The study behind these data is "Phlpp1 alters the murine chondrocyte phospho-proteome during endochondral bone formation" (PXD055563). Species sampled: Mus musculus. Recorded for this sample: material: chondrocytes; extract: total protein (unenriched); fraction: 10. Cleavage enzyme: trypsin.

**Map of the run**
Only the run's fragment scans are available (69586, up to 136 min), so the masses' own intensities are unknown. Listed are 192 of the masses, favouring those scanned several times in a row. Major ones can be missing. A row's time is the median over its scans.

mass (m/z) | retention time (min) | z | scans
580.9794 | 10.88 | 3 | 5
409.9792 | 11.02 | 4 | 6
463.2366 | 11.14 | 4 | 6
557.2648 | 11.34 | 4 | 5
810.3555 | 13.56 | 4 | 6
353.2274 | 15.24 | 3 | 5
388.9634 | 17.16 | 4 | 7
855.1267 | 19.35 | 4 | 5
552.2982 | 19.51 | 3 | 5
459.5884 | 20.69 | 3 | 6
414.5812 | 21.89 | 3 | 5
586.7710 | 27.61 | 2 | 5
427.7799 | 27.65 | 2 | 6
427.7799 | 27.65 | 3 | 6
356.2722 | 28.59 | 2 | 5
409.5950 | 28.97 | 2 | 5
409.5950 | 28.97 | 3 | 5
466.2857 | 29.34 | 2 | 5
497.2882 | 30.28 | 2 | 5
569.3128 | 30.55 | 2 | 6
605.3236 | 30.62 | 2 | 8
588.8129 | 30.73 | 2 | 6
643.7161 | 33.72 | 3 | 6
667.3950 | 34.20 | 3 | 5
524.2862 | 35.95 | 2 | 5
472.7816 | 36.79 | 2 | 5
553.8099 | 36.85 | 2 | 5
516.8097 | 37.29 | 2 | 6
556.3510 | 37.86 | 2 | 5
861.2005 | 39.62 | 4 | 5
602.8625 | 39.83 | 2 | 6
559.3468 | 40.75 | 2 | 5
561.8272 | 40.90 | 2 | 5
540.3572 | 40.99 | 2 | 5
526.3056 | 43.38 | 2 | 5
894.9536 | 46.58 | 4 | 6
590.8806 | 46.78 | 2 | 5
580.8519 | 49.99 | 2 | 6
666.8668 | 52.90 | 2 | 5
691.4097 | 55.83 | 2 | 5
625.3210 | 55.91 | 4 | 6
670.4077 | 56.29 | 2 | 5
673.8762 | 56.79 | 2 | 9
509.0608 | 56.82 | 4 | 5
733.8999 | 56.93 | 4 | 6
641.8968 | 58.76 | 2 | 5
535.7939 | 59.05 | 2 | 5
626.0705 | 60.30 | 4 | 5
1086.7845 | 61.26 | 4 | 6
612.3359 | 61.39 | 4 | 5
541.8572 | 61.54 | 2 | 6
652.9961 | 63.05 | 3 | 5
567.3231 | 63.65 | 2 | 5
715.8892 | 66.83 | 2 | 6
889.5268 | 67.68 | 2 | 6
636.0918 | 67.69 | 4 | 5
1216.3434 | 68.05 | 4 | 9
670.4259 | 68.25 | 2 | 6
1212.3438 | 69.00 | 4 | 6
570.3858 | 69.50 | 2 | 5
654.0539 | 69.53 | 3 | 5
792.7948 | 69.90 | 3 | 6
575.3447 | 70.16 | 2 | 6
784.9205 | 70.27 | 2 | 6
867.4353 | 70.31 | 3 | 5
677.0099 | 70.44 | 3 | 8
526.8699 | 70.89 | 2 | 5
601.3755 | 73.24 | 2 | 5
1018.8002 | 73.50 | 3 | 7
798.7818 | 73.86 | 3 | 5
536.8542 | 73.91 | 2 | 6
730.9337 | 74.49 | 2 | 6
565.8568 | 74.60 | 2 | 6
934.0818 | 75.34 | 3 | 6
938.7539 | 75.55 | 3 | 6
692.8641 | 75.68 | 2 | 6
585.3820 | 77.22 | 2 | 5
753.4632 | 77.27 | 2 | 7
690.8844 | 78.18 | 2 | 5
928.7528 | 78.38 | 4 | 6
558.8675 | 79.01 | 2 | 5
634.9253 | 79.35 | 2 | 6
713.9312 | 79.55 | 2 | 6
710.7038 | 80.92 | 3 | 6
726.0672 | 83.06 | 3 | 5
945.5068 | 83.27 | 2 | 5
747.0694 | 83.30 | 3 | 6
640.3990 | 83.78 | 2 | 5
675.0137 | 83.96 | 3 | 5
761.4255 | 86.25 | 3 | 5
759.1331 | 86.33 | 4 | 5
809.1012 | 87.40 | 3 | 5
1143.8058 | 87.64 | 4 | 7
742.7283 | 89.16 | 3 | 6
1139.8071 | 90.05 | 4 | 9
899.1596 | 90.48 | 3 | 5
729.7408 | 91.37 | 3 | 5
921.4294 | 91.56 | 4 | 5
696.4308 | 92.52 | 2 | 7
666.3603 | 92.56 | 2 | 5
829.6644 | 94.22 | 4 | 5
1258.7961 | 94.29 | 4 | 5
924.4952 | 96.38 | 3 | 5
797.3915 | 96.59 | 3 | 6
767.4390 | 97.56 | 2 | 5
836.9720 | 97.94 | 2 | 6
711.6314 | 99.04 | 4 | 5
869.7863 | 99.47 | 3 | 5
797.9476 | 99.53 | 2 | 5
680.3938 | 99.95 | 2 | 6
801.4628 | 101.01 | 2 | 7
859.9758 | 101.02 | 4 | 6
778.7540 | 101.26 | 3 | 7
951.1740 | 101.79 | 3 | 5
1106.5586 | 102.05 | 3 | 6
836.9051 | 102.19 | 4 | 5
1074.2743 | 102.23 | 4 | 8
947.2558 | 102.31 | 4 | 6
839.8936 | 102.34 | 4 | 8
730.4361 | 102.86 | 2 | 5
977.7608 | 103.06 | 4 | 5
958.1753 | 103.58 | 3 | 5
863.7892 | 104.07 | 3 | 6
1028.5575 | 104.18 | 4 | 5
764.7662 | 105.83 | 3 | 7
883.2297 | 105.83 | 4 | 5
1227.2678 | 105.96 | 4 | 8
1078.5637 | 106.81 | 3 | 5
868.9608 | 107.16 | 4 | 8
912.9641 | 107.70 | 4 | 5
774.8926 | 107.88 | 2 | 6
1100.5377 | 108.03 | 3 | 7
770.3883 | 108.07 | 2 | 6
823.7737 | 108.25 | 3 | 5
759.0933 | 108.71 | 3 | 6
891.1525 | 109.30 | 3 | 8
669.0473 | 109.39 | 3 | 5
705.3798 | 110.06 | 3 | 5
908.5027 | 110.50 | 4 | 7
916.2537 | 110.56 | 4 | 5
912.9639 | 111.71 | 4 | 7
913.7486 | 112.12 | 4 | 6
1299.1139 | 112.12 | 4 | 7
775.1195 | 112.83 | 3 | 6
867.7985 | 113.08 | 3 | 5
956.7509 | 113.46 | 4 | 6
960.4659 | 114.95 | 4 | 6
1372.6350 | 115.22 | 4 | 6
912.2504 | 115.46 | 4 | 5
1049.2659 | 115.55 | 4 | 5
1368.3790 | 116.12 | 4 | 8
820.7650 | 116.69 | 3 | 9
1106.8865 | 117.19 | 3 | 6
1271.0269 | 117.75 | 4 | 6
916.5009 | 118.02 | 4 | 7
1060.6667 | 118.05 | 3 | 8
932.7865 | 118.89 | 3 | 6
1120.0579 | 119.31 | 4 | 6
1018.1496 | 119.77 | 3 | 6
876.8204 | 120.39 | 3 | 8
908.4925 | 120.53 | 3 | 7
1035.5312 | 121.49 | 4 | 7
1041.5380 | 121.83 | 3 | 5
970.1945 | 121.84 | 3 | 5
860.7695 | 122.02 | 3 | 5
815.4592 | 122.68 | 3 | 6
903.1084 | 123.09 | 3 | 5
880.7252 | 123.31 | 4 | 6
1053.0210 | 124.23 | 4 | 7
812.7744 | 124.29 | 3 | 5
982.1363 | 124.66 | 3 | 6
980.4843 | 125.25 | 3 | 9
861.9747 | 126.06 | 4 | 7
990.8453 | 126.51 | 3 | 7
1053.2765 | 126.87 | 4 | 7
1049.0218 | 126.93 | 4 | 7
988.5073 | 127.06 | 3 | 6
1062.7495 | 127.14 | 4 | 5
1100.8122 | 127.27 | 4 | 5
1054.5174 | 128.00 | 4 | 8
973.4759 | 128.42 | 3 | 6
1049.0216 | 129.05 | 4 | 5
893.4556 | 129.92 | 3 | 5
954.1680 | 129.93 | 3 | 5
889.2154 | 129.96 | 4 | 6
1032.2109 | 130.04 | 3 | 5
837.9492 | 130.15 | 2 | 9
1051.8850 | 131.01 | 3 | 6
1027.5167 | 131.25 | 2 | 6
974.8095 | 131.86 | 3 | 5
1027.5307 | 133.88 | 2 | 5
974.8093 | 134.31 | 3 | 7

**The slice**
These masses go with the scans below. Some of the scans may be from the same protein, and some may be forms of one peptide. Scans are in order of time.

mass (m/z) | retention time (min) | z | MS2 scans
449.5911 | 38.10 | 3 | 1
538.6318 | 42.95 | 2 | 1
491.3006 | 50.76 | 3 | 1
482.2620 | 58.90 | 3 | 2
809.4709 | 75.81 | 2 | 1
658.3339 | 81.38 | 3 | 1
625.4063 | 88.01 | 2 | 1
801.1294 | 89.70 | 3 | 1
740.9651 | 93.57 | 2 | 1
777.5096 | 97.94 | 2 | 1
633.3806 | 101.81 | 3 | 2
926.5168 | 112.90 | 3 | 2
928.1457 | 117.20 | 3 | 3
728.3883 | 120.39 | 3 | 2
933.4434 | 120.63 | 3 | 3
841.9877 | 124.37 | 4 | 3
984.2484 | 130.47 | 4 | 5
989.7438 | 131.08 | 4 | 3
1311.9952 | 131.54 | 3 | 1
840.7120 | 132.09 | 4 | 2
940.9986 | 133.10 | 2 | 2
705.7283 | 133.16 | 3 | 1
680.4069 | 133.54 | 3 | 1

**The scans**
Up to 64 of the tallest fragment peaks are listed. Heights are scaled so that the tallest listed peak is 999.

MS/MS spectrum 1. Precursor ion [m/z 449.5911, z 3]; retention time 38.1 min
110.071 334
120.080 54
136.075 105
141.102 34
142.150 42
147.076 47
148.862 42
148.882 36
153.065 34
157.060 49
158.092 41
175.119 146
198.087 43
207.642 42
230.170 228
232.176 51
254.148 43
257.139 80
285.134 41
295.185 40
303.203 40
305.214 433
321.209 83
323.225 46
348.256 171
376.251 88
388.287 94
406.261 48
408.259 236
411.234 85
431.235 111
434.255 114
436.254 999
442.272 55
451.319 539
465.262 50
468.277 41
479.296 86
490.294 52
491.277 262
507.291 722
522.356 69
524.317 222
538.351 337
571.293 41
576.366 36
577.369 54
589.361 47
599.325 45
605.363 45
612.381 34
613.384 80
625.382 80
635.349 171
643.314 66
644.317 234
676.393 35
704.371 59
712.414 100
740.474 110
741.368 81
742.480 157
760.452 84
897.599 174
Candidates, best first:
  [+304.2071]-MAQSSSK[+304.2071]	99%
From: Cullin-1 (Cul1, Q9WTX6)
Explained peaks: {"305.214": "intact tag", "408.259": "a1", "436.254": "b1", "451.319": "y1", "479.296": "a2", "507.291": "b2", "538.351": "y2", "625.382": "y3", "635.349": "b3", "704.371": "b4-H2O", "712.414": "y4"}

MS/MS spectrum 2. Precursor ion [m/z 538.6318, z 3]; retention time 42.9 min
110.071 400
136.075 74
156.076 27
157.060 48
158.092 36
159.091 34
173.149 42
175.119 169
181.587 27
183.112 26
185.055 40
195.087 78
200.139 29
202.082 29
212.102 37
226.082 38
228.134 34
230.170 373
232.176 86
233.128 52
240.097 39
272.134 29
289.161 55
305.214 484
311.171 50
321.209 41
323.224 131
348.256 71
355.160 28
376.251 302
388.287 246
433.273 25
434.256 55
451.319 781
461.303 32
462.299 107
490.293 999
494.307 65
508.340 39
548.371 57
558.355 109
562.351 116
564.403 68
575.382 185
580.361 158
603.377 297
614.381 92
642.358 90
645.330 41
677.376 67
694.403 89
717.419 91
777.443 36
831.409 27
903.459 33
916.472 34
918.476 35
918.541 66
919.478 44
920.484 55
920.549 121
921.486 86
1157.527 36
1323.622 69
Candidates, best first:
  [+304.2071]-ANINSDNEK[+304.2071] as its M+1 isotope	99%
From: ATP-dependent DNA/RNA helicase DHX36 (Dhx36, Q8VHK9)
Explained peaks: {"200.139": "int. NI-CO", "202.082": "int. NS", "228.134": "int. NI", "305.214": "intact tag", "348.256": "a1", "376.251": "b1", "451.319": "y1", "462.299": "a2", "490.293": "b2", "562.351": "y2-H2O", "575.382": "a3", "580.361": "y2", "603.377": "b3", "677.376": "y3-NH3", "694.403": "y3", "717.419": "b4", "919.478": "b6", "920.484": "b6 isotope"}

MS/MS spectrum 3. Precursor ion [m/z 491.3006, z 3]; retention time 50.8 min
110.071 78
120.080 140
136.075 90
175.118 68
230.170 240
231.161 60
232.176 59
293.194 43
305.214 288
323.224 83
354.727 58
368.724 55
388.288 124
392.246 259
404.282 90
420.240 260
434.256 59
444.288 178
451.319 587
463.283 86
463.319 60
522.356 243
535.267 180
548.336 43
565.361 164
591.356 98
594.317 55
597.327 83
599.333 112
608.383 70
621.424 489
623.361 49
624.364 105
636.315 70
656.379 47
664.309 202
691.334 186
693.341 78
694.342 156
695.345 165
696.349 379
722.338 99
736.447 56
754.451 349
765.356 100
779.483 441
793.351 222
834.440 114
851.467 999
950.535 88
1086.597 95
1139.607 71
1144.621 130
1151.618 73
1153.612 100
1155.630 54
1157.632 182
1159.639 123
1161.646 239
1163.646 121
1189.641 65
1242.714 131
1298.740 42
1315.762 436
Candidates, best first:
  [+304.2071]-RFQN[+0.9840]VAK[+304.2071]	99%
From: Endoplasmin (Hsp90b1, P08113)
Explained peaks: {"120.080": "immonium F", "231.161": "b1^2+", "305.214": "intact tag", "368.724": "b3^2+", "451.319": "y1", "522.356": "y2", "591.356": "b2-NH3", "608.383": "b2", "621.424": "y3", "736.447": "b3", "834.440": "b4-NH3", "851.467": "b4", "950.535": "b5"}

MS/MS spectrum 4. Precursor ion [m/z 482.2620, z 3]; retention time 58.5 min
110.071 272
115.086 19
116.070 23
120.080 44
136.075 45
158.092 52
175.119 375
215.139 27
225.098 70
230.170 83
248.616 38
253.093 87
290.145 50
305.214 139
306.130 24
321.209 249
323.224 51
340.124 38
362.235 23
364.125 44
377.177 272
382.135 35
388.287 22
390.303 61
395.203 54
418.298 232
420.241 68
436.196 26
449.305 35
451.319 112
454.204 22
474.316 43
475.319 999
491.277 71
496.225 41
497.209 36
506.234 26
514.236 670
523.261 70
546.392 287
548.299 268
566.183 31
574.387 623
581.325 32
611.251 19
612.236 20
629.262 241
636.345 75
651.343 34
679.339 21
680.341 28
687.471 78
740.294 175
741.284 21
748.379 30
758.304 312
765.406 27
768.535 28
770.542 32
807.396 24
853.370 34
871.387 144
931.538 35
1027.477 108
Candidates, best first:
  [+304.2071]-LGVIEDHSN[+0.9840]R	99%
From: Endoplasmin (Hsp90b1, P08113)
Explained peaks: {"110.071": "immonium H", "158.092": "y1-NH3", "175.119": "y1", "225.098": "int. HS", "248.616": "y4-H2O^2+", "253.093": "int. DH", "290.145": "y2", "305.214": "intact tag", "306.130": "y5-H2O^2+", "340.124": "int. DHS", "364.125": "int. EDH-H2O", "377.177": "y3", "382.135": "int. EDH", "390.303": "a1", "418.298": "b1", "436.196": "y7^2+", "475.319": "b2", "496.225": "y4-H2O", "497.209": "y4-NH3", "514.236": "y4", "546.392": "a3", "574.387": "b3", "611.251": "y5-H2O", "612.236": "y5-NH3", "629.262": "y5", "687.471": "b4", "740.294": "y6-H2O", "741.284": "y6-NH3", "758.304": "y6", "853.370": "y7-H2O", "871.387": "y7", "931.538": "b6", "1027.477": "y9"}

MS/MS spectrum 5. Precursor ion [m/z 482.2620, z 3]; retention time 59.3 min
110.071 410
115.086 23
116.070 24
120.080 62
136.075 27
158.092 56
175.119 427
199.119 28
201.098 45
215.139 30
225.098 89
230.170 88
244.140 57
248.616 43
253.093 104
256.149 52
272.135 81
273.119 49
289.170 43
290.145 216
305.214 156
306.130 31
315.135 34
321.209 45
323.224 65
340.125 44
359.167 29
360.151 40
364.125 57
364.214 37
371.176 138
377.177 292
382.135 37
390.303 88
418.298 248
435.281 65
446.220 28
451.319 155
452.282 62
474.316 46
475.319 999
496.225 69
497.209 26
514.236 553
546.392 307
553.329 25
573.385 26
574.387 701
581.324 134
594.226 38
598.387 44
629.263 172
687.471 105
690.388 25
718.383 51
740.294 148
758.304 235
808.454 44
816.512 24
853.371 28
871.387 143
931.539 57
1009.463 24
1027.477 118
The same precursor as scan 4. Shared peaks include that scan's y1, y2, y3, y4, y5, y6, y7 and y9.
Candidates, best first:
  [+304.2071]-LGVIEDHSN[+0.9840]R	99%
From: Endoplasmin (Hsp90b1, P08113)
Explained peaks: {"110.071": "immonium H", "158.092": "y1-NH3", "175.119": "y1", "225.098": "int. HS", "248.616": "y4-H2O^2+", "253.093": "int. DH", "272.135": "y2-H2O", "273.119": "y2-NH3", "290.145": "y2", "305.214": "intact tag", "306.130": "y5-H2O^2+", "315.135": "y5^2+", "340.125": "int. DHS", "359.167": "y3-H2O", "360.151": "y3-NH3", "364.125": "int. EDH-H2O", "377.177": "y3", "382.135": "int. EDH", "390.303": "a1", "418.298": "b1", "475.319": "b2", "496.225": "y4-H2O", "497.209": "y4-NH3", "514.236": "y4", "546.392": "a3", "574.387": "b3", "629.263": "y5", "687.471": "b4", "740.294": "y6-H2O", "758.304": "y6", "816.512": "b5", "853.371": "y7-H2O", "871.387": "y7", "931.539": "b6", "1009.463": "y9-H2O", "1027.477": "y9"}

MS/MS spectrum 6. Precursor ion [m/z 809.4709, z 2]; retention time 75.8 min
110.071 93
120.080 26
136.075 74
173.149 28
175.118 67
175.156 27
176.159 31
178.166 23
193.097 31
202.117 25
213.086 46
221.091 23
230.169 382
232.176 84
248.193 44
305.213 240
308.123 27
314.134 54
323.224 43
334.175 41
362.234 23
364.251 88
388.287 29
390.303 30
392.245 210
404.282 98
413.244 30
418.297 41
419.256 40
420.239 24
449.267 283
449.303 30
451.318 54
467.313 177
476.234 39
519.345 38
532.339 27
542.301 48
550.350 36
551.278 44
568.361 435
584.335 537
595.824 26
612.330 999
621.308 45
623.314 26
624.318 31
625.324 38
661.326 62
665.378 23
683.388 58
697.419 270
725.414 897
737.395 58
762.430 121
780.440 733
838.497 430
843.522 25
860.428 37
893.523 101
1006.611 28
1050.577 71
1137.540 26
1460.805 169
Candidates, best first: no peptide assigned

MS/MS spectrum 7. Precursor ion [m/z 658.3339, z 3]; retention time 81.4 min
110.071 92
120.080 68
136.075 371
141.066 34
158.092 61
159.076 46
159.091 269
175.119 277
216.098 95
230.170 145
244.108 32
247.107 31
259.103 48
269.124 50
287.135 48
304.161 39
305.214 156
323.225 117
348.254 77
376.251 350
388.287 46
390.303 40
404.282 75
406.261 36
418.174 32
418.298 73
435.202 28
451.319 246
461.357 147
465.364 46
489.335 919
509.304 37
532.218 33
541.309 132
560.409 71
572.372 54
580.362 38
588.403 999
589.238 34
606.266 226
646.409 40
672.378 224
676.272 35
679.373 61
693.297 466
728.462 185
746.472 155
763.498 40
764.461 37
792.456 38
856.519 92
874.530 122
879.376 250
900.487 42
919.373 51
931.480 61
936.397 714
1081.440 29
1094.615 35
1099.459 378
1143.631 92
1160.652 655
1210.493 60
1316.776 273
Candidates, best first:
  [+304.2071]-ALVASQYGWSGNMER	99%
From: Endoplasmin (Hsp90b1, P08113)
Explained peaks: {"136.075": "immonium Y", "141.066": "int. AS-H2O", "158.092": "y1-NH3", "159.076": "int. AS", "159.091": "immonium W", "175.119": "y1", "216.098": "int. SQ", "244.108": "int. GW", "259.103": "int. SGN", "287.135": "y2-NH3", "304.161": "y2", "305.214": "intact tag", "348.254": "a1", "376.251": "b1", "418.174": "y3-NH3", "435.202": "y3", "489.335": "b2", "532.218": "y4-NH3", "560.409": "a3", "588.403": "b3", "589.238": "y5-NH3", "606.266": "y5", "676.272": "y6-NH3", "693.297": "y6", "728.462": "b5-H2O", "746.472": "b5", "856.519": "b6-H2O", "874.530": "b6", "879.376": "y7", "919.373": "y8-NH3", "936.397": "y8", "1094.615": "b8", "1099.459": "y9", "1210.493": "y10-NH3"}

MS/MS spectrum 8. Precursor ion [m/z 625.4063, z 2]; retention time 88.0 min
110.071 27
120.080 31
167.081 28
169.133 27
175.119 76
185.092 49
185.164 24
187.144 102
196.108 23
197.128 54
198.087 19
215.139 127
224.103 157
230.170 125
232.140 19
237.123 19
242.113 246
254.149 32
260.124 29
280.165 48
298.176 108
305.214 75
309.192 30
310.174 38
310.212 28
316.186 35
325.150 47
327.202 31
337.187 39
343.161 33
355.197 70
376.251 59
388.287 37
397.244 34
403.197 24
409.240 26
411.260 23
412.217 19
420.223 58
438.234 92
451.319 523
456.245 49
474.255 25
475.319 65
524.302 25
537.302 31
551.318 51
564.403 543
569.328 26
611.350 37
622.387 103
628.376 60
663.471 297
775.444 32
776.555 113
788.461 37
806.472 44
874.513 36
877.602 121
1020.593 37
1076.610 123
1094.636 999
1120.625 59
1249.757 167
Candidates, best first:
  GTTITLVLK[+304.2071]	99%
From: Endoplasmin (Hsp90b1, P08113)
Explained peaks: {"242.113": "b3-H2O", "260.124": "b3", "298.176": "int. TTI-H2O", "305.214": "intact tag", "316.186": "int. TTI", "355.197": "b4-H2O", "451.319": "y1", "456.245": "b5-H2O", "474.255": "b5", "564.403": "y2", "569.328": "b6-H2O", "663.471": "y3", "776.555": "y4", "877.602": "y5"}

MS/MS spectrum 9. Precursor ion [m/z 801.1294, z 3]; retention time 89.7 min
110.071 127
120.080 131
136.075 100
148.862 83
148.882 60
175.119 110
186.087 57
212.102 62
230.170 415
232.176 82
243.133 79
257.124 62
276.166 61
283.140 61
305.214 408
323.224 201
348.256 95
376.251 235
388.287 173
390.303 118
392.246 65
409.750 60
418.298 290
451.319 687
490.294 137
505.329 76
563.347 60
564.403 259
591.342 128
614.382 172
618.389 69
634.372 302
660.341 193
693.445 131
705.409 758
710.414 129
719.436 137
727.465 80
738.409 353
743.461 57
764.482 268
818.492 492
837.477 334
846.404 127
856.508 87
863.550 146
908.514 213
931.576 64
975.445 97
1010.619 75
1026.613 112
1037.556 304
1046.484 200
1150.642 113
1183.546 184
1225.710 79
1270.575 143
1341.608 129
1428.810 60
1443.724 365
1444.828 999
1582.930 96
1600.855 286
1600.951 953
Candidates, best first:
  K[+304.2071]GQTPGGAQFVGLELYK[+304.2071]	85%
From: Cullin-1 (Cul1, Q9WTX6)
Explained peaks: {"120.080": "immonium F", "136.075": "immonium Y", "305.214": "intact tag", "451.319": "y1", "563.347": "y7^2+", "614.382": "y2", "618.389": "b3", "719.436": "b4", "727.465": "y3", "856.508": "y4", "1026.613": "y6"}

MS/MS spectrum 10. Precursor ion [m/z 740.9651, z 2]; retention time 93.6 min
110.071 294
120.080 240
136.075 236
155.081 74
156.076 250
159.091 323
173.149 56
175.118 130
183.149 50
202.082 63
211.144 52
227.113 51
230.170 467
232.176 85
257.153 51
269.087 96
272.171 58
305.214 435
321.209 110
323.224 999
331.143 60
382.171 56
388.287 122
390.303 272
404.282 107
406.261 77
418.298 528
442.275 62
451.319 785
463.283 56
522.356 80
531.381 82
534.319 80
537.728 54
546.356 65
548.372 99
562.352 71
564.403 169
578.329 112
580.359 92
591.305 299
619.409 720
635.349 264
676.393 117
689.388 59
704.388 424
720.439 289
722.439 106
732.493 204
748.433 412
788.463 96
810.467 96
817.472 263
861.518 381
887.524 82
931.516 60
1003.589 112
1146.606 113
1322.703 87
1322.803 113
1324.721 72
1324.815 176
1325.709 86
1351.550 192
Candidates, best first:
  [+304.2071]-LC[+57.0215]GILPAK[+304.2071] as its M+1 isotope	99%
From: Nucleoplasmin-3 (Npm3, Q9CPP0)
Explained peaks: {"305.214": "intact tag", "331.143": "int. C[+57.0215]GI", "390.303": "a1", "418.298": "b1", "451.319": "y1", "522.356": "y2", "578.329": "b2", "619.409": "y3", "635.349": "b3", "720.439": "a4", "732.493": "y4", "748.433": "b4", "861.518": "b5"}

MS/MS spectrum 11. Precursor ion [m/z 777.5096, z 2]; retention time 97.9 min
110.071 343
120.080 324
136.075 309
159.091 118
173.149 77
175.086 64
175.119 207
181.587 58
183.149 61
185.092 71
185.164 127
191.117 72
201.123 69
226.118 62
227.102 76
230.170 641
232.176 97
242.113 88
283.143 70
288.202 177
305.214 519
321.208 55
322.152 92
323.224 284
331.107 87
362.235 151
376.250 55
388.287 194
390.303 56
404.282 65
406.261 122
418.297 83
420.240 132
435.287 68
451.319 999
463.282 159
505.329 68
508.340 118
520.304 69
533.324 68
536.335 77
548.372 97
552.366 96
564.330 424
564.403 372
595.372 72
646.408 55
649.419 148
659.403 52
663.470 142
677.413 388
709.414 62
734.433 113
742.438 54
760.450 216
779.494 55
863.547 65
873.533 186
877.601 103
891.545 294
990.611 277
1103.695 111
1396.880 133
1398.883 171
Relative to scan 8, this peptide measures about 304.21 Da heavier. Recurring here: scan 8's y1, y2, y3 and y5. Shifted by that mass: scan 8's b3 to 564.330.
Candidates, best first:
  [+304.2071]-GTTITLVLK[+304.2071]	99%
From: Endoplasmin (Hsp90b1, P08113)
Explained peaks: {"305.214": "intact tag", "362.235": "b1", "435.287": "a2", "451.319": "y1", "463.282": "b2", "536.335": "a3", "564.330": "b3", "564.403": "y2", "649.419": "a4", "659.403": "b4-H2O", "663.470": "y3", "677.413": "b4", "760.450": "b5-H2O", "863.547": "a6", "873.533": "b6-H2O", "877.601": "y5", "891.545": "b6", "990.611": "b7", "1103.695": "b8"}

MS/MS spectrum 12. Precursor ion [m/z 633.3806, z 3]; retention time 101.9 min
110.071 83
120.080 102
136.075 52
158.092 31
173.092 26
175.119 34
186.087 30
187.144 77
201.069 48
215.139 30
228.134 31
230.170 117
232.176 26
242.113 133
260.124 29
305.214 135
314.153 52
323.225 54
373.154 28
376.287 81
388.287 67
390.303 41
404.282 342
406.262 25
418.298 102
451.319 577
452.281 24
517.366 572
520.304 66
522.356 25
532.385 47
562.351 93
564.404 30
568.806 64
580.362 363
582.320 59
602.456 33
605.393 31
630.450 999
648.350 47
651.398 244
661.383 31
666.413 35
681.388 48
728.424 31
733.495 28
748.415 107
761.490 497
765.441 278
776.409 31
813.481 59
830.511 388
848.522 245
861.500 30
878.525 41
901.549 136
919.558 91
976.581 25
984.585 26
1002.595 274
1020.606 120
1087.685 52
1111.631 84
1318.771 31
Candidates, best first:
  [+304.2071]-VILMSATLNAEK[+304.2071]	99%
From: ATP-dependent DNA/RNA helicase DHX36 (Dhx36, Q8VHK9)
Explained peaks: {"158.092": "int. NA-CO", "173.092": "int. AT", "186.087": "int. NA", "187.144": "int. TL-CO", "215.139": "int. TL", "228.134": "int. LN", "242.113": "int. SAT-H2O", "260.124": "int. SAT", "305.214": "intact tag", "376.287": "a1", "404.282": "b1", "451.319": "y1", "517.366": "b2", "562.351": "y2-H2O", "580.362": "y2", "602.456": "a3", "630.450": "b3", "651.398": "y3", "733.495": "a4", "748.415": "y4-NH3", "761.490": "b4", "765.441": "y4", "830.511": "b5-H2O", "848.522": "b5", "861.500": "y5-NH3", "878.525": "y5", "901.549": "b6-H2O", "919.558": "b6", "1002.595": "b7-H2O", "1020.606": "b7", "1318.771": "b10"}

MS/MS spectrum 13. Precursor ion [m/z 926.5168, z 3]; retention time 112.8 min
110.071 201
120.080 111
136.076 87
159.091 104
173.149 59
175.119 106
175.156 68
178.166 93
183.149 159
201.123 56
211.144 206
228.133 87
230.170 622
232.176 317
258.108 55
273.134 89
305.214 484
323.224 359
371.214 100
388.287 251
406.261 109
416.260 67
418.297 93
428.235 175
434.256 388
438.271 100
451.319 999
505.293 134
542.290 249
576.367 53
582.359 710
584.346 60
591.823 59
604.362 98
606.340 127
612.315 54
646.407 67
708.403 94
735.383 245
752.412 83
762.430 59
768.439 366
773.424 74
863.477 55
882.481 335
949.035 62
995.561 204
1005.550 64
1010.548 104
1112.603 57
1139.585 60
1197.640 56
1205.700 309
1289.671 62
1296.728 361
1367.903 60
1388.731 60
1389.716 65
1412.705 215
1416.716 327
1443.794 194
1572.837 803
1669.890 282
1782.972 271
Candidates, best first:
  [+304.2071]-EATEK[+304.2071]EFEPLLNWMK[+304.2071]	99%
From: Endoplasmin (Hsp90b1, P08113)
Explained peaks: {"120.080": "immonium F", "159.091": "immonium W", "183.149": "int. PL-CO", "211.144": "int. PL", "228.133": "int. LN", "305.214": "intact tag", "406.261": "a1", "434.256": "b1", "438.271": "int. PLLN", "451.319": "y1", "505.293": "b2", "582.359": "y2", "584.346": "b5^2+", "606.340": "b3", "735.383": "b4", "768.439": "y3", "882.481": "y4", "995.561": "y5", "1005.550": "b12^2+", "1205.700": "y7", "1296.728": "b6", "1443.794": "b7", "1572.837": "b8", "1669.890": "b9", "1782.972": "b10"}

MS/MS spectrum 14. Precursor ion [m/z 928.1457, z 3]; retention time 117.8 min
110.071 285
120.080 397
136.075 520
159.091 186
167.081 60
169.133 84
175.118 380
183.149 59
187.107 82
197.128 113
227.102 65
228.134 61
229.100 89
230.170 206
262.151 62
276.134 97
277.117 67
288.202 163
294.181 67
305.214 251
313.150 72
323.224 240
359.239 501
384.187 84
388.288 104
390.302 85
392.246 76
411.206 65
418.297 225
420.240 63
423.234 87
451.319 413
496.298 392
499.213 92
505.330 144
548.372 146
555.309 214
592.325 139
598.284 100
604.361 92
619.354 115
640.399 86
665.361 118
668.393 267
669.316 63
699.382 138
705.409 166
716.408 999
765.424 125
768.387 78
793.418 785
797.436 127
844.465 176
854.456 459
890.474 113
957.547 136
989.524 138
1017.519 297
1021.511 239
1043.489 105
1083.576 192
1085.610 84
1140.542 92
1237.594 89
Candidates, best first:
  [+304.2071]-LSC[+57.0215]QPMLSVDDFQLQPPVTFR	99%
From: Nucleoplasmin-3 (Npm3, Q9CPP0)
Explained peaks: {"120.080": "immonium F", "175.118": "y1", "294.181": "int. PPV", "305.214": "intact tag", "390.302": "a1", "418.297": "b1", "423.234": "y3", "505.330": "b2", "619.354": "y5", "665.361": "b3", "699.382": "y6-NH3", "716.408": "y6", "765.424": "a4", "793.418": "b4", "844.465": "y7", "890.474": "b5", "957.547": "y8", "1021.511": "b6", "1085.610": "y9"}

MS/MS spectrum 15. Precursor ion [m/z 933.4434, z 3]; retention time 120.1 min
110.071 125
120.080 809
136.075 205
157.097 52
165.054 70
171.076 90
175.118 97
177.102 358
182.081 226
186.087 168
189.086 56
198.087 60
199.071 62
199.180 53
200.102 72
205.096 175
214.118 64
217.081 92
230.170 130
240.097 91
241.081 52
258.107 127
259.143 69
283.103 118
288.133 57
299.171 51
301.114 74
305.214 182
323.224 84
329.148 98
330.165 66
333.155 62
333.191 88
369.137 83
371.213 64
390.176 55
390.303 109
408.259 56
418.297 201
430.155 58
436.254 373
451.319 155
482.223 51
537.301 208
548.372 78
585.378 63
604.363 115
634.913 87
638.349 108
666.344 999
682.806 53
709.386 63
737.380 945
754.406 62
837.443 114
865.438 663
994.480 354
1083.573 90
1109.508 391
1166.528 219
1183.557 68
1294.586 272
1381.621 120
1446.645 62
Candidates, best first:
  [+304.2071]-MTEAQEDGQSTSELIGQFGVGFY	99%
From: Endoplasmin (Hsp90b1, P08113)
Explained peaks: {"120.080": "immonium F", "136.075": "immonium Y", "157.097": "int. GV", "171.076": "int. ST-H2O", "177.102": "int. FG-CO", "182.081": "y1", "186.087": "int. GQ", "189.086": "int. ST", "199.071": "int. SE-H2O", "200.102": "int. AQ", "205.096": "int. FG", "214.118": "int. GVG", "217.081": "int. SE", "240.097": "int. QE-H2O", "258.107": "int. QE", "299.171": "int. IGQ", "301.114": "int. DGQ", "305.214": "intact tag", "329.148": "y2", "330.165": "int. SEL", "333.155": "int. GQF", "390.176": "int. GQFG", "408.259": "a1", "430.155": "int. QEDG", "436.254": "b1", "537.301": "b2", "638.349": "a3", "666.344": "b3", "709.386": "a4", "737.380": "b4", "837.443": "a5", "865.438": "b5", "994.480": "b6", "1109.508": "b7", "1166.528": "b8", "1294.586": "b9", "1381.621": "b10"}

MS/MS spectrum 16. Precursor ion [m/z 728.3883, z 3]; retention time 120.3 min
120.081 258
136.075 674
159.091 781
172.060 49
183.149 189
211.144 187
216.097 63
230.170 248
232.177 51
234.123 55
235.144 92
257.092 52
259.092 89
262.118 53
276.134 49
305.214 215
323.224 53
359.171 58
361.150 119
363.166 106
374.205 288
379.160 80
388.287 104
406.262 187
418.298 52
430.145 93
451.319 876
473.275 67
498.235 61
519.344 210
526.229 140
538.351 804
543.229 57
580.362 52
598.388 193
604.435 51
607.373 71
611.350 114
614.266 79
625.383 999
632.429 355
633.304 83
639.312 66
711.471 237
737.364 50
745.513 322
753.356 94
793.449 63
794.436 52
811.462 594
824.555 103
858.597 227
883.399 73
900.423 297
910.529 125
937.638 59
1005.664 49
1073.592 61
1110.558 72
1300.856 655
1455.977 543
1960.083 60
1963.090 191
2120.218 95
Candidates, best first:
  YSQFINFPIYVWSSK[+304.2071]	99%
From: Endoplasmin (Hsp90b1, P08113)
Explained peaks: {"120.081": "immonium F", "136.075": "immonium Y", "159.091": "immonium W", "183.149": "int. PI-CO", "211.144": "int. PI", "216.097": "int. SQ", "234.123": "int. NF-CO", "262.118": "int. NF", "276.134": "int. QF", "305.214": "intact tag", "359.171": "int. NFP", "361.150": "b3-H2O", "363.166": "int. SQF", "374.205": "int. PIY", "379.160": "b3", "451.319": "y1", "473.275": "int. PIYV", "498.235": "a4", "526.229": "b4", "538.351": "y2", "607.373": "y3-H2O", "625.383": "y3", "639.312": "b5", "753.356": "b6", "793.449": "y4-H2O", "794.436": "y4-NH3", "811.462": "y4", "883.399": "b7-NH3", "900.423": "b7", "910.529": "y5", "1073.592": "y6", "1110.558": "b9"}

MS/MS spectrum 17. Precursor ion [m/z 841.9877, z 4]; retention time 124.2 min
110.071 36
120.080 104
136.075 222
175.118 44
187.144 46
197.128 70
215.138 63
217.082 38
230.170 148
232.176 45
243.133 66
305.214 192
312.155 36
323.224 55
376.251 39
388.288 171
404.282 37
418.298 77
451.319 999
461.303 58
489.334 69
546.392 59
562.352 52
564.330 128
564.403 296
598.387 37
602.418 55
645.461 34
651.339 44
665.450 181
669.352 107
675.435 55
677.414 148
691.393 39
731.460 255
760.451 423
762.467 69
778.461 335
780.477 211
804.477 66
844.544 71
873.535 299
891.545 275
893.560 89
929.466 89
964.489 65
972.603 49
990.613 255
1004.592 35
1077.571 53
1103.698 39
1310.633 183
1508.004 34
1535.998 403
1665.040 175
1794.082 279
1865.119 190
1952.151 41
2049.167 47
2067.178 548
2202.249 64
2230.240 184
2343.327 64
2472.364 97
Compared with scan 11, this peptide measures about 1810.92 Da heavier. The peaks in common include that scan's b3, b4, b6, b7, b8, y1 and y2.
Candidates, best first:
  [+304.2071]-GTTITLVLK[+304.2071]EEASDYLELDTIK[+304.2071]	99%
From: Endoplasmin (Hsp90b1, P08113)
Explained peaks: {"136.075": "immonium Y", "187.144": "int. TI-CO", "197.128": "int. TI-H2O", "215.138": "int. TI", "217.082": "int. DT", "243.133": "int. LE", "305.214": "intact tag", "451.319": "y1", "546.392": "y2-H2O", "562.352": "int. K[+304.2071]E", "564.330": "b3", "564.403": "y2", "645.461": "int. VLK[+304.2071]", "665.450": "y3", "675.435": "int. LK[+304.2071]E", "677.414": "b4", "691.393": "int. K[+304.2071]EE", "760.451": "b5-H2O", "762.467": "y4-H2O", "778.461": "b5", "780.477": "y4", "804.477": "int. LK[+304.2071]EE", "873.535": "b6-H2O", "891.545": "b6", "893.560": "y5", "972.603": "b7-H2O", "990.613": "b7", "1004.592": "y6-H2O", "1103.698": "b8", "1508.004": "a9", "1535.998": "b9", "1665.040": "b10", "1794.082": "b11", "1865.119": "b12", "1952.151": "b13", "2049.167": "b14-H2O", "2067.178": "b14", "2202.249": "a15", "2230.240": "b15", "2343.327": "b16", "2472.364": "b17"}
Probable co-eluting peptide: [+304.2071]-ALLELQLEPEELYQTFQR (3+, m/z 842.13): y1 175.118, b2 489.334, b3 602.418, b4 731.460, b5 844.544, y10 1310.633

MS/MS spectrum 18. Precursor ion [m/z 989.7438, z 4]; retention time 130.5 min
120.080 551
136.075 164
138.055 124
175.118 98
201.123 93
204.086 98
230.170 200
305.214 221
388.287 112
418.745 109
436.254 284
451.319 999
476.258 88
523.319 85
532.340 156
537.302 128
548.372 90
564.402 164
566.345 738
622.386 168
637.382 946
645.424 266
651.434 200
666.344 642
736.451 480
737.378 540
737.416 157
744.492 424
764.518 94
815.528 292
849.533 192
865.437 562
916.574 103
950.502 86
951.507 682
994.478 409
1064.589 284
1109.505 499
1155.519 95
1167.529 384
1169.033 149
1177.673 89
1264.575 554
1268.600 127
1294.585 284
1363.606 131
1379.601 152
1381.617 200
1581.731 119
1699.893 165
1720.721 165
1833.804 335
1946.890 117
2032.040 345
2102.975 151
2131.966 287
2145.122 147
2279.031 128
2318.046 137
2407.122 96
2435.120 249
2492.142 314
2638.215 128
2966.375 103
Compared with scan 15, this peptide measures about 1157.64 Da heavier. Recurring here: that scan's b2, b3, b4, b5, b6, b7, b9 and b10.
Candidates, best first:
  [+304.2071]-MTEAQEDGQSTSELIGQFGVGFYSAFLVADK[+304.2071] plus a sodium ion in place of a proton (+21.982 Da), site not determined	90%
From: Endoplasmin (Hsp90b1, P08113)
Explained peaks: {"120.080": "immonium F", "136.075": "immonium Y", "305.214": "intact tag", "436.254": "b1", "451.319": "y1", "537.302": "b2", "566.345": "y2", "637.382": "y3", "666.344": "b3", "736.451": "y4", "737.378": "b4", "849.533": "y5", "865.437": "b5", "994.478": "b6", "1109.505": "b7", "1294.585": "b9", "1363.606": "b10-H2O", "1381.617": "b10", "1720.721": "b13", "1833.804": "b14", "1946.890": "b15", "2131.966": "b17", "2279.031": "b18", "2318.046": "b19-H2O", "2407.122": "a20", "2435.120": "b20", "2492.142": "b21"}

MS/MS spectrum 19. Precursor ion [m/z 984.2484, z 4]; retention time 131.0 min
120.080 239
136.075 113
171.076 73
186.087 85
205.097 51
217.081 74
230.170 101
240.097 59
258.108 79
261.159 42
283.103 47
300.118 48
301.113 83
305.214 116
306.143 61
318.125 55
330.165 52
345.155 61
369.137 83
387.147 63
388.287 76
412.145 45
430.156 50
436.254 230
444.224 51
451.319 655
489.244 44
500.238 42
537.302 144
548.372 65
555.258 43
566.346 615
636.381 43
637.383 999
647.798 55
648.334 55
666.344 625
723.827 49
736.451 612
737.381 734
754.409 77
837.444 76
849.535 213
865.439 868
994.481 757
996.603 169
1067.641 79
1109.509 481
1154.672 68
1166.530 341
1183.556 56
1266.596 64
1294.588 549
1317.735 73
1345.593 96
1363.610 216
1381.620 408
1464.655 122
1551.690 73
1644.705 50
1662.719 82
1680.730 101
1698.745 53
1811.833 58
Against scan 18, this peptide measures about 21.98 Da lighter. Recurring here: that scan's b7, b9, b10, y1, y2, y3, y4 and y5. Moved by the same mass: that scan's b13 to 1698.745, b14 to 1811.833.
Candidates, best first:
  [+304.2071]-MTEAQEDGQSTSELIGQFGVGFYSAFLVADK[+304.2071]	99%
From: Endoplasmin (Hsp90b1, P08113)
Explained peaks: {"120.080": "immonium F", "136.075": "immonium Y", "186.087": "int. GQ", "205.097": "int. FG", "217.081": "int. SE", "240.097": "int. QE-H2O", "258.108": "int. QE", "261.159": "int. FL", "301.113": "int. DGQ", "305.214": "intact tag", "306.143": "int. SAF", "330.165": "int. SEL", "430.156": "int. QEDG", "436.254": "b1", "451.319": "y1", "537.302": "b2", "566.346": "y2", "637.383": "y3", "648.334": "b3-H2O", "666.344": "b3", "736.451": "y4", "737.381": "b4", "837.444": "a5", "849.535": "y5", "865.439": "b5", "994.481": "b6", "996.603": "y6", "1067.641": "y7", "1109.509": "b7", "1154.672": "y8", "1166.530": "b8", "1266.596": "a9", "1294.588": "b9", "1317.735": "y9", "1363.610": "b10-H2O", "1381.620": "b10", "1464.655": "b11-H2O", "1551.690": "b12-H2O", "1680.730": "b13-H2O", "1698.745": "b13", "1811.833": "b14"}

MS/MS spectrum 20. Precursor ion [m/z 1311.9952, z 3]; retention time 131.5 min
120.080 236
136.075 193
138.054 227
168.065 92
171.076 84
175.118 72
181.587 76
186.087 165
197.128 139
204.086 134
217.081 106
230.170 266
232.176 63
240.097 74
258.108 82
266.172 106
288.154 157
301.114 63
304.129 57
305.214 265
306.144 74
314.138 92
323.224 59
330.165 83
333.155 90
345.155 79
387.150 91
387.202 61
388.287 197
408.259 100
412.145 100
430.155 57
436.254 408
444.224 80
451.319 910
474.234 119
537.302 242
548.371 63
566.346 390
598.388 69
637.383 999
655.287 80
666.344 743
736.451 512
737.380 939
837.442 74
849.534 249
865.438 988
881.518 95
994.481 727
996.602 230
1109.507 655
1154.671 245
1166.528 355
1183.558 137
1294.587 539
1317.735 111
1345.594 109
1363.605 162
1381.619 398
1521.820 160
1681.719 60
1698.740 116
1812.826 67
The same neutral mass as scan 19, in a different charge state. Shared peaks include scan 19's y1, y2, y3, y4, y5, y6, y8 and y9.
Candidates, best first:
  [+304.2071]-MTEAQEDGQSTSELIGQFGVGFYSAFLVADK[+304.2071]	99%
From: Endoplasmin (Hsp90b1, P08113)
Explained peaks: {"120.080": "immonium F", "136.075": "immonium Y", "186.087": "int. GQ", "217.081": "int. SE", "240.097": "int. QE-H2O", "258.108": "int. QE", "301.114": "int. DGQ", "305.214": "intact tag", "306.144": "int. SAF", "330.165": "int. SEL", "333.155": "int. GQF", "408.259": "a1", "430.155": "int. QEDG", "436.254": "b1", "451.319": "y1", "537.302": "b2", "566.346": "y2", "637.383": "y3", "666.344": "b3", "736.451": "y4", "737.380": "b4", "837.442": "a5", "849.534": "y5", "865.438": "b5", "994.481": "b6", "996.602": "y6", "1109.507": "b7", "1154.671": "y8", "1166.528": "b8", "1294.587": "b9", "1317.735": "y9", "1363.605": "b10-H2O", "1381.619": "b10", "1521.820": "y11", "1681.719": "b13-NH3", "1698.740": "b13"}

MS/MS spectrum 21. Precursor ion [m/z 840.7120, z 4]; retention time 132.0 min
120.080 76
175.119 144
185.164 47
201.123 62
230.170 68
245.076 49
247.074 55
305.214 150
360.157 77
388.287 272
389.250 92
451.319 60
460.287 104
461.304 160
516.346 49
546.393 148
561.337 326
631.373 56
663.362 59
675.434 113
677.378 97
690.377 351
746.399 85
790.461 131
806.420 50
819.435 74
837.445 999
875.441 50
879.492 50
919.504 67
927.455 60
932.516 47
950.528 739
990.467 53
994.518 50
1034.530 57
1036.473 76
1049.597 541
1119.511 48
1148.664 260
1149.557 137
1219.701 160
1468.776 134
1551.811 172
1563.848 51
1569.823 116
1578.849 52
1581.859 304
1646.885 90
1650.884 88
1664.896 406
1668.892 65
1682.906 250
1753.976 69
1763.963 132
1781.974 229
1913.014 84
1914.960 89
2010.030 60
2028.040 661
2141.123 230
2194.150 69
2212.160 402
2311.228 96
Candidates, best first:
  IK[+304.2071]EDEDDK[+304.2071]TVMDLAVVLFETATLR	98%
From: Endoplasmin (Hsp90b1, P08113)
Explained peaks: {"120.080": "immonium F", "175.119": "y1", "201.123": "int. TV", "245.076": "int. ED", "247.074": "int. MD", "305.214": "intact tag", "360.157": "int. MDL", "389.250": "y3", "460.287": "y4", "546.393": "b2", "561.337": "y5", "663.362": "int. DDK[+304.2071]", "675.434": "b3", "677.378": "int. K[+304.2071]ED", "690.377": "y6", "790.461": "b4", "806.420": "int. K[+304.2071]EDE", "819.435": "y7-H2O", "837.445": "y7", "919.504": "b5", "932.516": "y8-H2O", "950.528": "y8", "1034.530": "b6", "1049.597": "y9", "1148.664": "y10", "1149.557": "b7", "1219.701": "y11", "1563.848": "b8-H2O", "1578.849": "y14", "1581.859": "b8", "1664.896": "b9-H2O", "1682.906": "b9", "1753.976": "a10", "1763.963": "b10-H2O", "1781.974": "b10", "1913.014": "b11", "2010.030": "b12-H2O", "2028.040": "b12", "2141.123": "b13", "2194.150": "b14-H2O", "2212.160": "b14", "2311.228": "b15"}

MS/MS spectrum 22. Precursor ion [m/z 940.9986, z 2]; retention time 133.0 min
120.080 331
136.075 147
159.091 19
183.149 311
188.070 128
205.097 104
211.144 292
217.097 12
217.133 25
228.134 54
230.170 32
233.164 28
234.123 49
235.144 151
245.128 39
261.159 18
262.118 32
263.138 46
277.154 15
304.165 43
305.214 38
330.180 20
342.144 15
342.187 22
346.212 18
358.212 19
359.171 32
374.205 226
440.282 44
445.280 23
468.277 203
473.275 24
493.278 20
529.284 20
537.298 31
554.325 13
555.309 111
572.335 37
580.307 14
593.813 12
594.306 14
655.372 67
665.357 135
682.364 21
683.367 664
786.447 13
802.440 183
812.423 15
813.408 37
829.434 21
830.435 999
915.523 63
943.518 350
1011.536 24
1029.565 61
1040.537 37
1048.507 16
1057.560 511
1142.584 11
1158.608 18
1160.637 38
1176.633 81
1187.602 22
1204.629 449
Candidates, best first:
  [+304.2071]-YSQFINFPIYVW	99%
From: Endoplasmin (Hsp90b1, P08113)
Explained peaks: {"120.080": "immonium F", "136.075": "immonium Y", "159.091": "immonium W", "183.149": "int. PI-CO", "205.097": "y1", "211.144": "int. PI", "217.133": "int. FP-CO", "228.134": "int. IN", "233.164": "int. FI-CO", "234.123": "int. NF-CO", "235.144": "int. YV-CO", "245.128": "int. FP", "261.159": "int. FI", "262.118": "int. NF", "263.138": "int. YV", "277.154": "int. IY", "304.165": "y2", "305.214": "intact tag", "358.212": "int. FPI", "359.171": "int. NFP", "374.205": "int. PIY", "440.282": "a1", "468.277": "b1", "473.275": "int. PIYV", "537.298": "b2-H2O", "555.309": "b2", "580.307": "y4", "655.372": "a3", "665.357": "b3-H2O", "683.367": "b3", "802.440": "a4", "812.423": "b4-H2O", "813.408": "b4-NH3", "830.435": "b4", "915.523": "a5", "943.518": "b5", "1029.565": "a6", "1040.537": "b6-NH3", "1057.560": "b6", "1176.633": "a7", "1187.602": "b7-NH3", "1204.629": "b7"}

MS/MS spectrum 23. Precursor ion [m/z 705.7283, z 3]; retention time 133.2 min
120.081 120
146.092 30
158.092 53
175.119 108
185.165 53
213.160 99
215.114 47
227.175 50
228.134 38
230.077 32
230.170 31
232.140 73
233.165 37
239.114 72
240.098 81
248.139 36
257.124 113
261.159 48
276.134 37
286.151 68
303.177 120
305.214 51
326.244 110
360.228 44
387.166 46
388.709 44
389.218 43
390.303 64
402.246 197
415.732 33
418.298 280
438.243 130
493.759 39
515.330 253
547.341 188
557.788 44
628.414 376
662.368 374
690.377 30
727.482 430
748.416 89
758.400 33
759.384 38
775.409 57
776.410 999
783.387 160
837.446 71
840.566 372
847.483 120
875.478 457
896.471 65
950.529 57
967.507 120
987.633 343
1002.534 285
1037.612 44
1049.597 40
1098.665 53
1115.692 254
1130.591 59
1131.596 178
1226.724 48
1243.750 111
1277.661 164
Candidates, best first:
  [+304.2071]-TVM[+31.9898]DLAVVLFETATLR	35%
From: Endoplasmin (Hsp90b1, P08113), if the peptide is right
Explained peaks: {"120.081": "immonium F", "158.092": "y1-NH3", "175.119": "y1", "305.214": "intact tag", "690.377": "y6", "783.387": "b4", "837.446": "y7", "896.471": "b5", "950.529": "y8", "967.507": "b6", "1049.597": "y9"}

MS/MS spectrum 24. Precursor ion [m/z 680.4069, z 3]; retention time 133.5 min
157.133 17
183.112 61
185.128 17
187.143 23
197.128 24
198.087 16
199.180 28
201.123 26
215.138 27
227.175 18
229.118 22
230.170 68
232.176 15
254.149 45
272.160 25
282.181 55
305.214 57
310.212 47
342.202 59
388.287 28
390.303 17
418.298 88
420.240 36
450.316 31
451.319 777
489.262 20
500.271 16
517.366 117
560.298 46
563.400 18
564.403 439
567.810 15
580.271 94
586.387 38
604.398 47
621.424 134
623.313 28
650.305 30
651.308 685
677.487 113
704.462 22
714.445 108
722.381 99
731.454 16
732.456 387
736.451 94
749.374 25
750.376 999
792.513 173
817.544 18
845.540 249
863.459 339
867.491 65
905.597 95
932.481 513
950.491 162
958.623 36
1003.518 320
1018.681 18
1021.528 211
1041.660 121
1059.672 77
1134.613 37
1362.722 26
Candidates, best first:
  [+304.2071]-DC[+57.0215]AVLSAILDLIK[+304.2071]	99%
From: ATP-dependent DNA/RNA helicase DHX36 (Dhx36, Q8VHK9)
Explained peaks: {"157.133": "int. AI-CO", "183.112": "int. LS-H2O", "185.128": "int. AI", "199.180": "int. IL-CO", "201.123": "int. LS", "227.175": "int. IL", "229.118": "int. LD", "254.149": "int. LSA-H2O", "272.160": "int. LSA", "305.214": "intact tag", "342.202": "int. ILD", "420.240": "b1", "451.319": "y1", "564.403": "y2", "580.271": "b2", "623.313": "a3", "651.308": "b3", "677.487": "y3", "722.381": "a4", "750.376": "b4", "792.513": "y4", "863.459": "b5", "905.597": "y5", "932.481": "b6-H2O", "950.491": "b6", "1003.518": "b7-H2O", "1018.681": "y6", "1021.528": "b7", "1134.613": "b8", "1362.722": "b10"}

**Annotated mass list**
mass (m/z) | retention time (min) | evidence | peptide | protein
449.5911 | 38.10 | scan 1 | [+304.2071]-MAQSSSK[+304.2071] | Cul1
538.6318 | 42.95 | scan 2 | [+304.2071]-ANINSDNEK[+304.2071] as its M+1 isotope | Dhx36
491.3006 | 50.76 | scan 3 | [+304.2071]-RFQN[+0.9840]VAK[+304.2071] | Hsp90b1
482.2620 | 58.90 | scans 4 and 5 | [+304.2071]-LGVIEDHSN[+0.9840]R | Hsp90b1
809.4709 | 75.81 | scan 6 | no label | -
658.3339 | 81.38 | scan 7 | [+304.2071]-ALVASQYGWSGNMER | Hsp90b1
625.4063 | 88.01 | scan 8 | GTTITLVLK[+304.2071] | Hsp90b1
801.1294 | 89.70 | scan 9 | K[+304.2071]GQTPGGAQFVGLELYK[+304.2071] | Cul1
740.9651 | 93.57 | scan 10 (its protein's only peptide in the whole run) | [+304.2071]-LC[+57.0215]GILPAK[+304.2071] as its M+1 isotope | Npm3 (rests on one peptide)
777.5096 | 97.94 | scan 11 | [+304.2071]-GTTITLVLK[+304.2071] | Hsp90b1
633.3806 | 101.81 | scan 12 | [+304.2071]-VILMSATLNAEK[+304.2071] | Dhx36
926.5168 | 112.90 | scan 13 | [+304.2071]-EATEK[+304.2071]EFEPLLNWMK[+304.2071] | Hsp90b1
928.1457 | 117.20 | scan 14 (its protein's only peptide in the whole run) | [+304.2071]-LSC[+57.0215]QPMLSVDDFQLQPPVTFR | Npm3 (rests on one peptide)
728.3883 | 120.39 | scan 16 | YSQFINFPIYVWSSK[+304.2071] | Hsp90b1
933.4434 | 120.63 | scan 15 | [+304.2071]-MTEAQEDGQSTSELIGQFGVGFY | Hsp90b1
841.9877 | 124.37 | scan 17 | [+304.2071]-GTTITLVLK[+304.2071]EEASDYLELDTIK[+304.2071] | Hsp90b1
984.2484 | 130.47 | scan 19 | [+304.2071]-MTEAQEDGQSTSELIGQFGVGFYSAFLVADK[+304.2071] | Hsp90b1
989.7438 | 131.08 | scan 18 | [+304.2071]-MTEAQEDGQSTSELIGQFGVGFYSAFLVADK[+304.2071] with a sodium ion in place of a proton (+21.982 Da) (unlocalised) | Hsp90b1
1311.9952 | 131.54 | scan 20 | [+304.2071]-MTEAQEDGQSTSELIGQFGVGFYSAFLVADK[+304.2071] | Hsp90b1
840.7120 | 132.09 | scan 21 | IK[+304.2071]EDEDDK[+304.2071]TVMDLAVVLFETATLR | Hsp90b1
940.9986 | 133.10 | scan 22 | [+304.2071]-YSQFINFPIYVW | Hsp90b1
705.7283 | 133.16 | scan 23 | [+304.2071]-TVM[+31.9898]DLAVVLFETATLR (only a guess) | Hsp90b1, if the peptide is right
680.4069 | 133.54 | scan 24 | [+304.2071]-DC[+57.0215]AVLSAILDLIK[+304.2071] | Dhx36

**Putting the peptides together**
- Scans 1 and 9: 2 peptides of Cullin-1 (Cul1, Q9WTX6). These scans cover residues 74-90 and 411-417 of its 776 residues.
- Scans 2, 12 and 24: 3 peptides of ATP-dependent DNA/RNA helicase DHX36 (Dhx36, Q8VHK9). These scans cover residues 355-366, 814-822 and 969-981 of its 1001 residues.
- Scans 3, 4, 5, 7, 8, 11, 13, 15, 16, 17, 18, 19, 20, 21 and 22: 11 peptides of Endoplasmin (Hsp90b1, P08113). These scans cover residues 178-208, 244-265, 271-285, 494-503, 587-593, 609-623, 646-660 and 701-724 of its 802 residues. Scan 23 may belong here too.
- Scans 10 and 14: 2 peptides of Nucleoplasmin-3 (Npm3, Q9CPP0). These scans cover residues 103-123 and 162-169 of its 175 residues.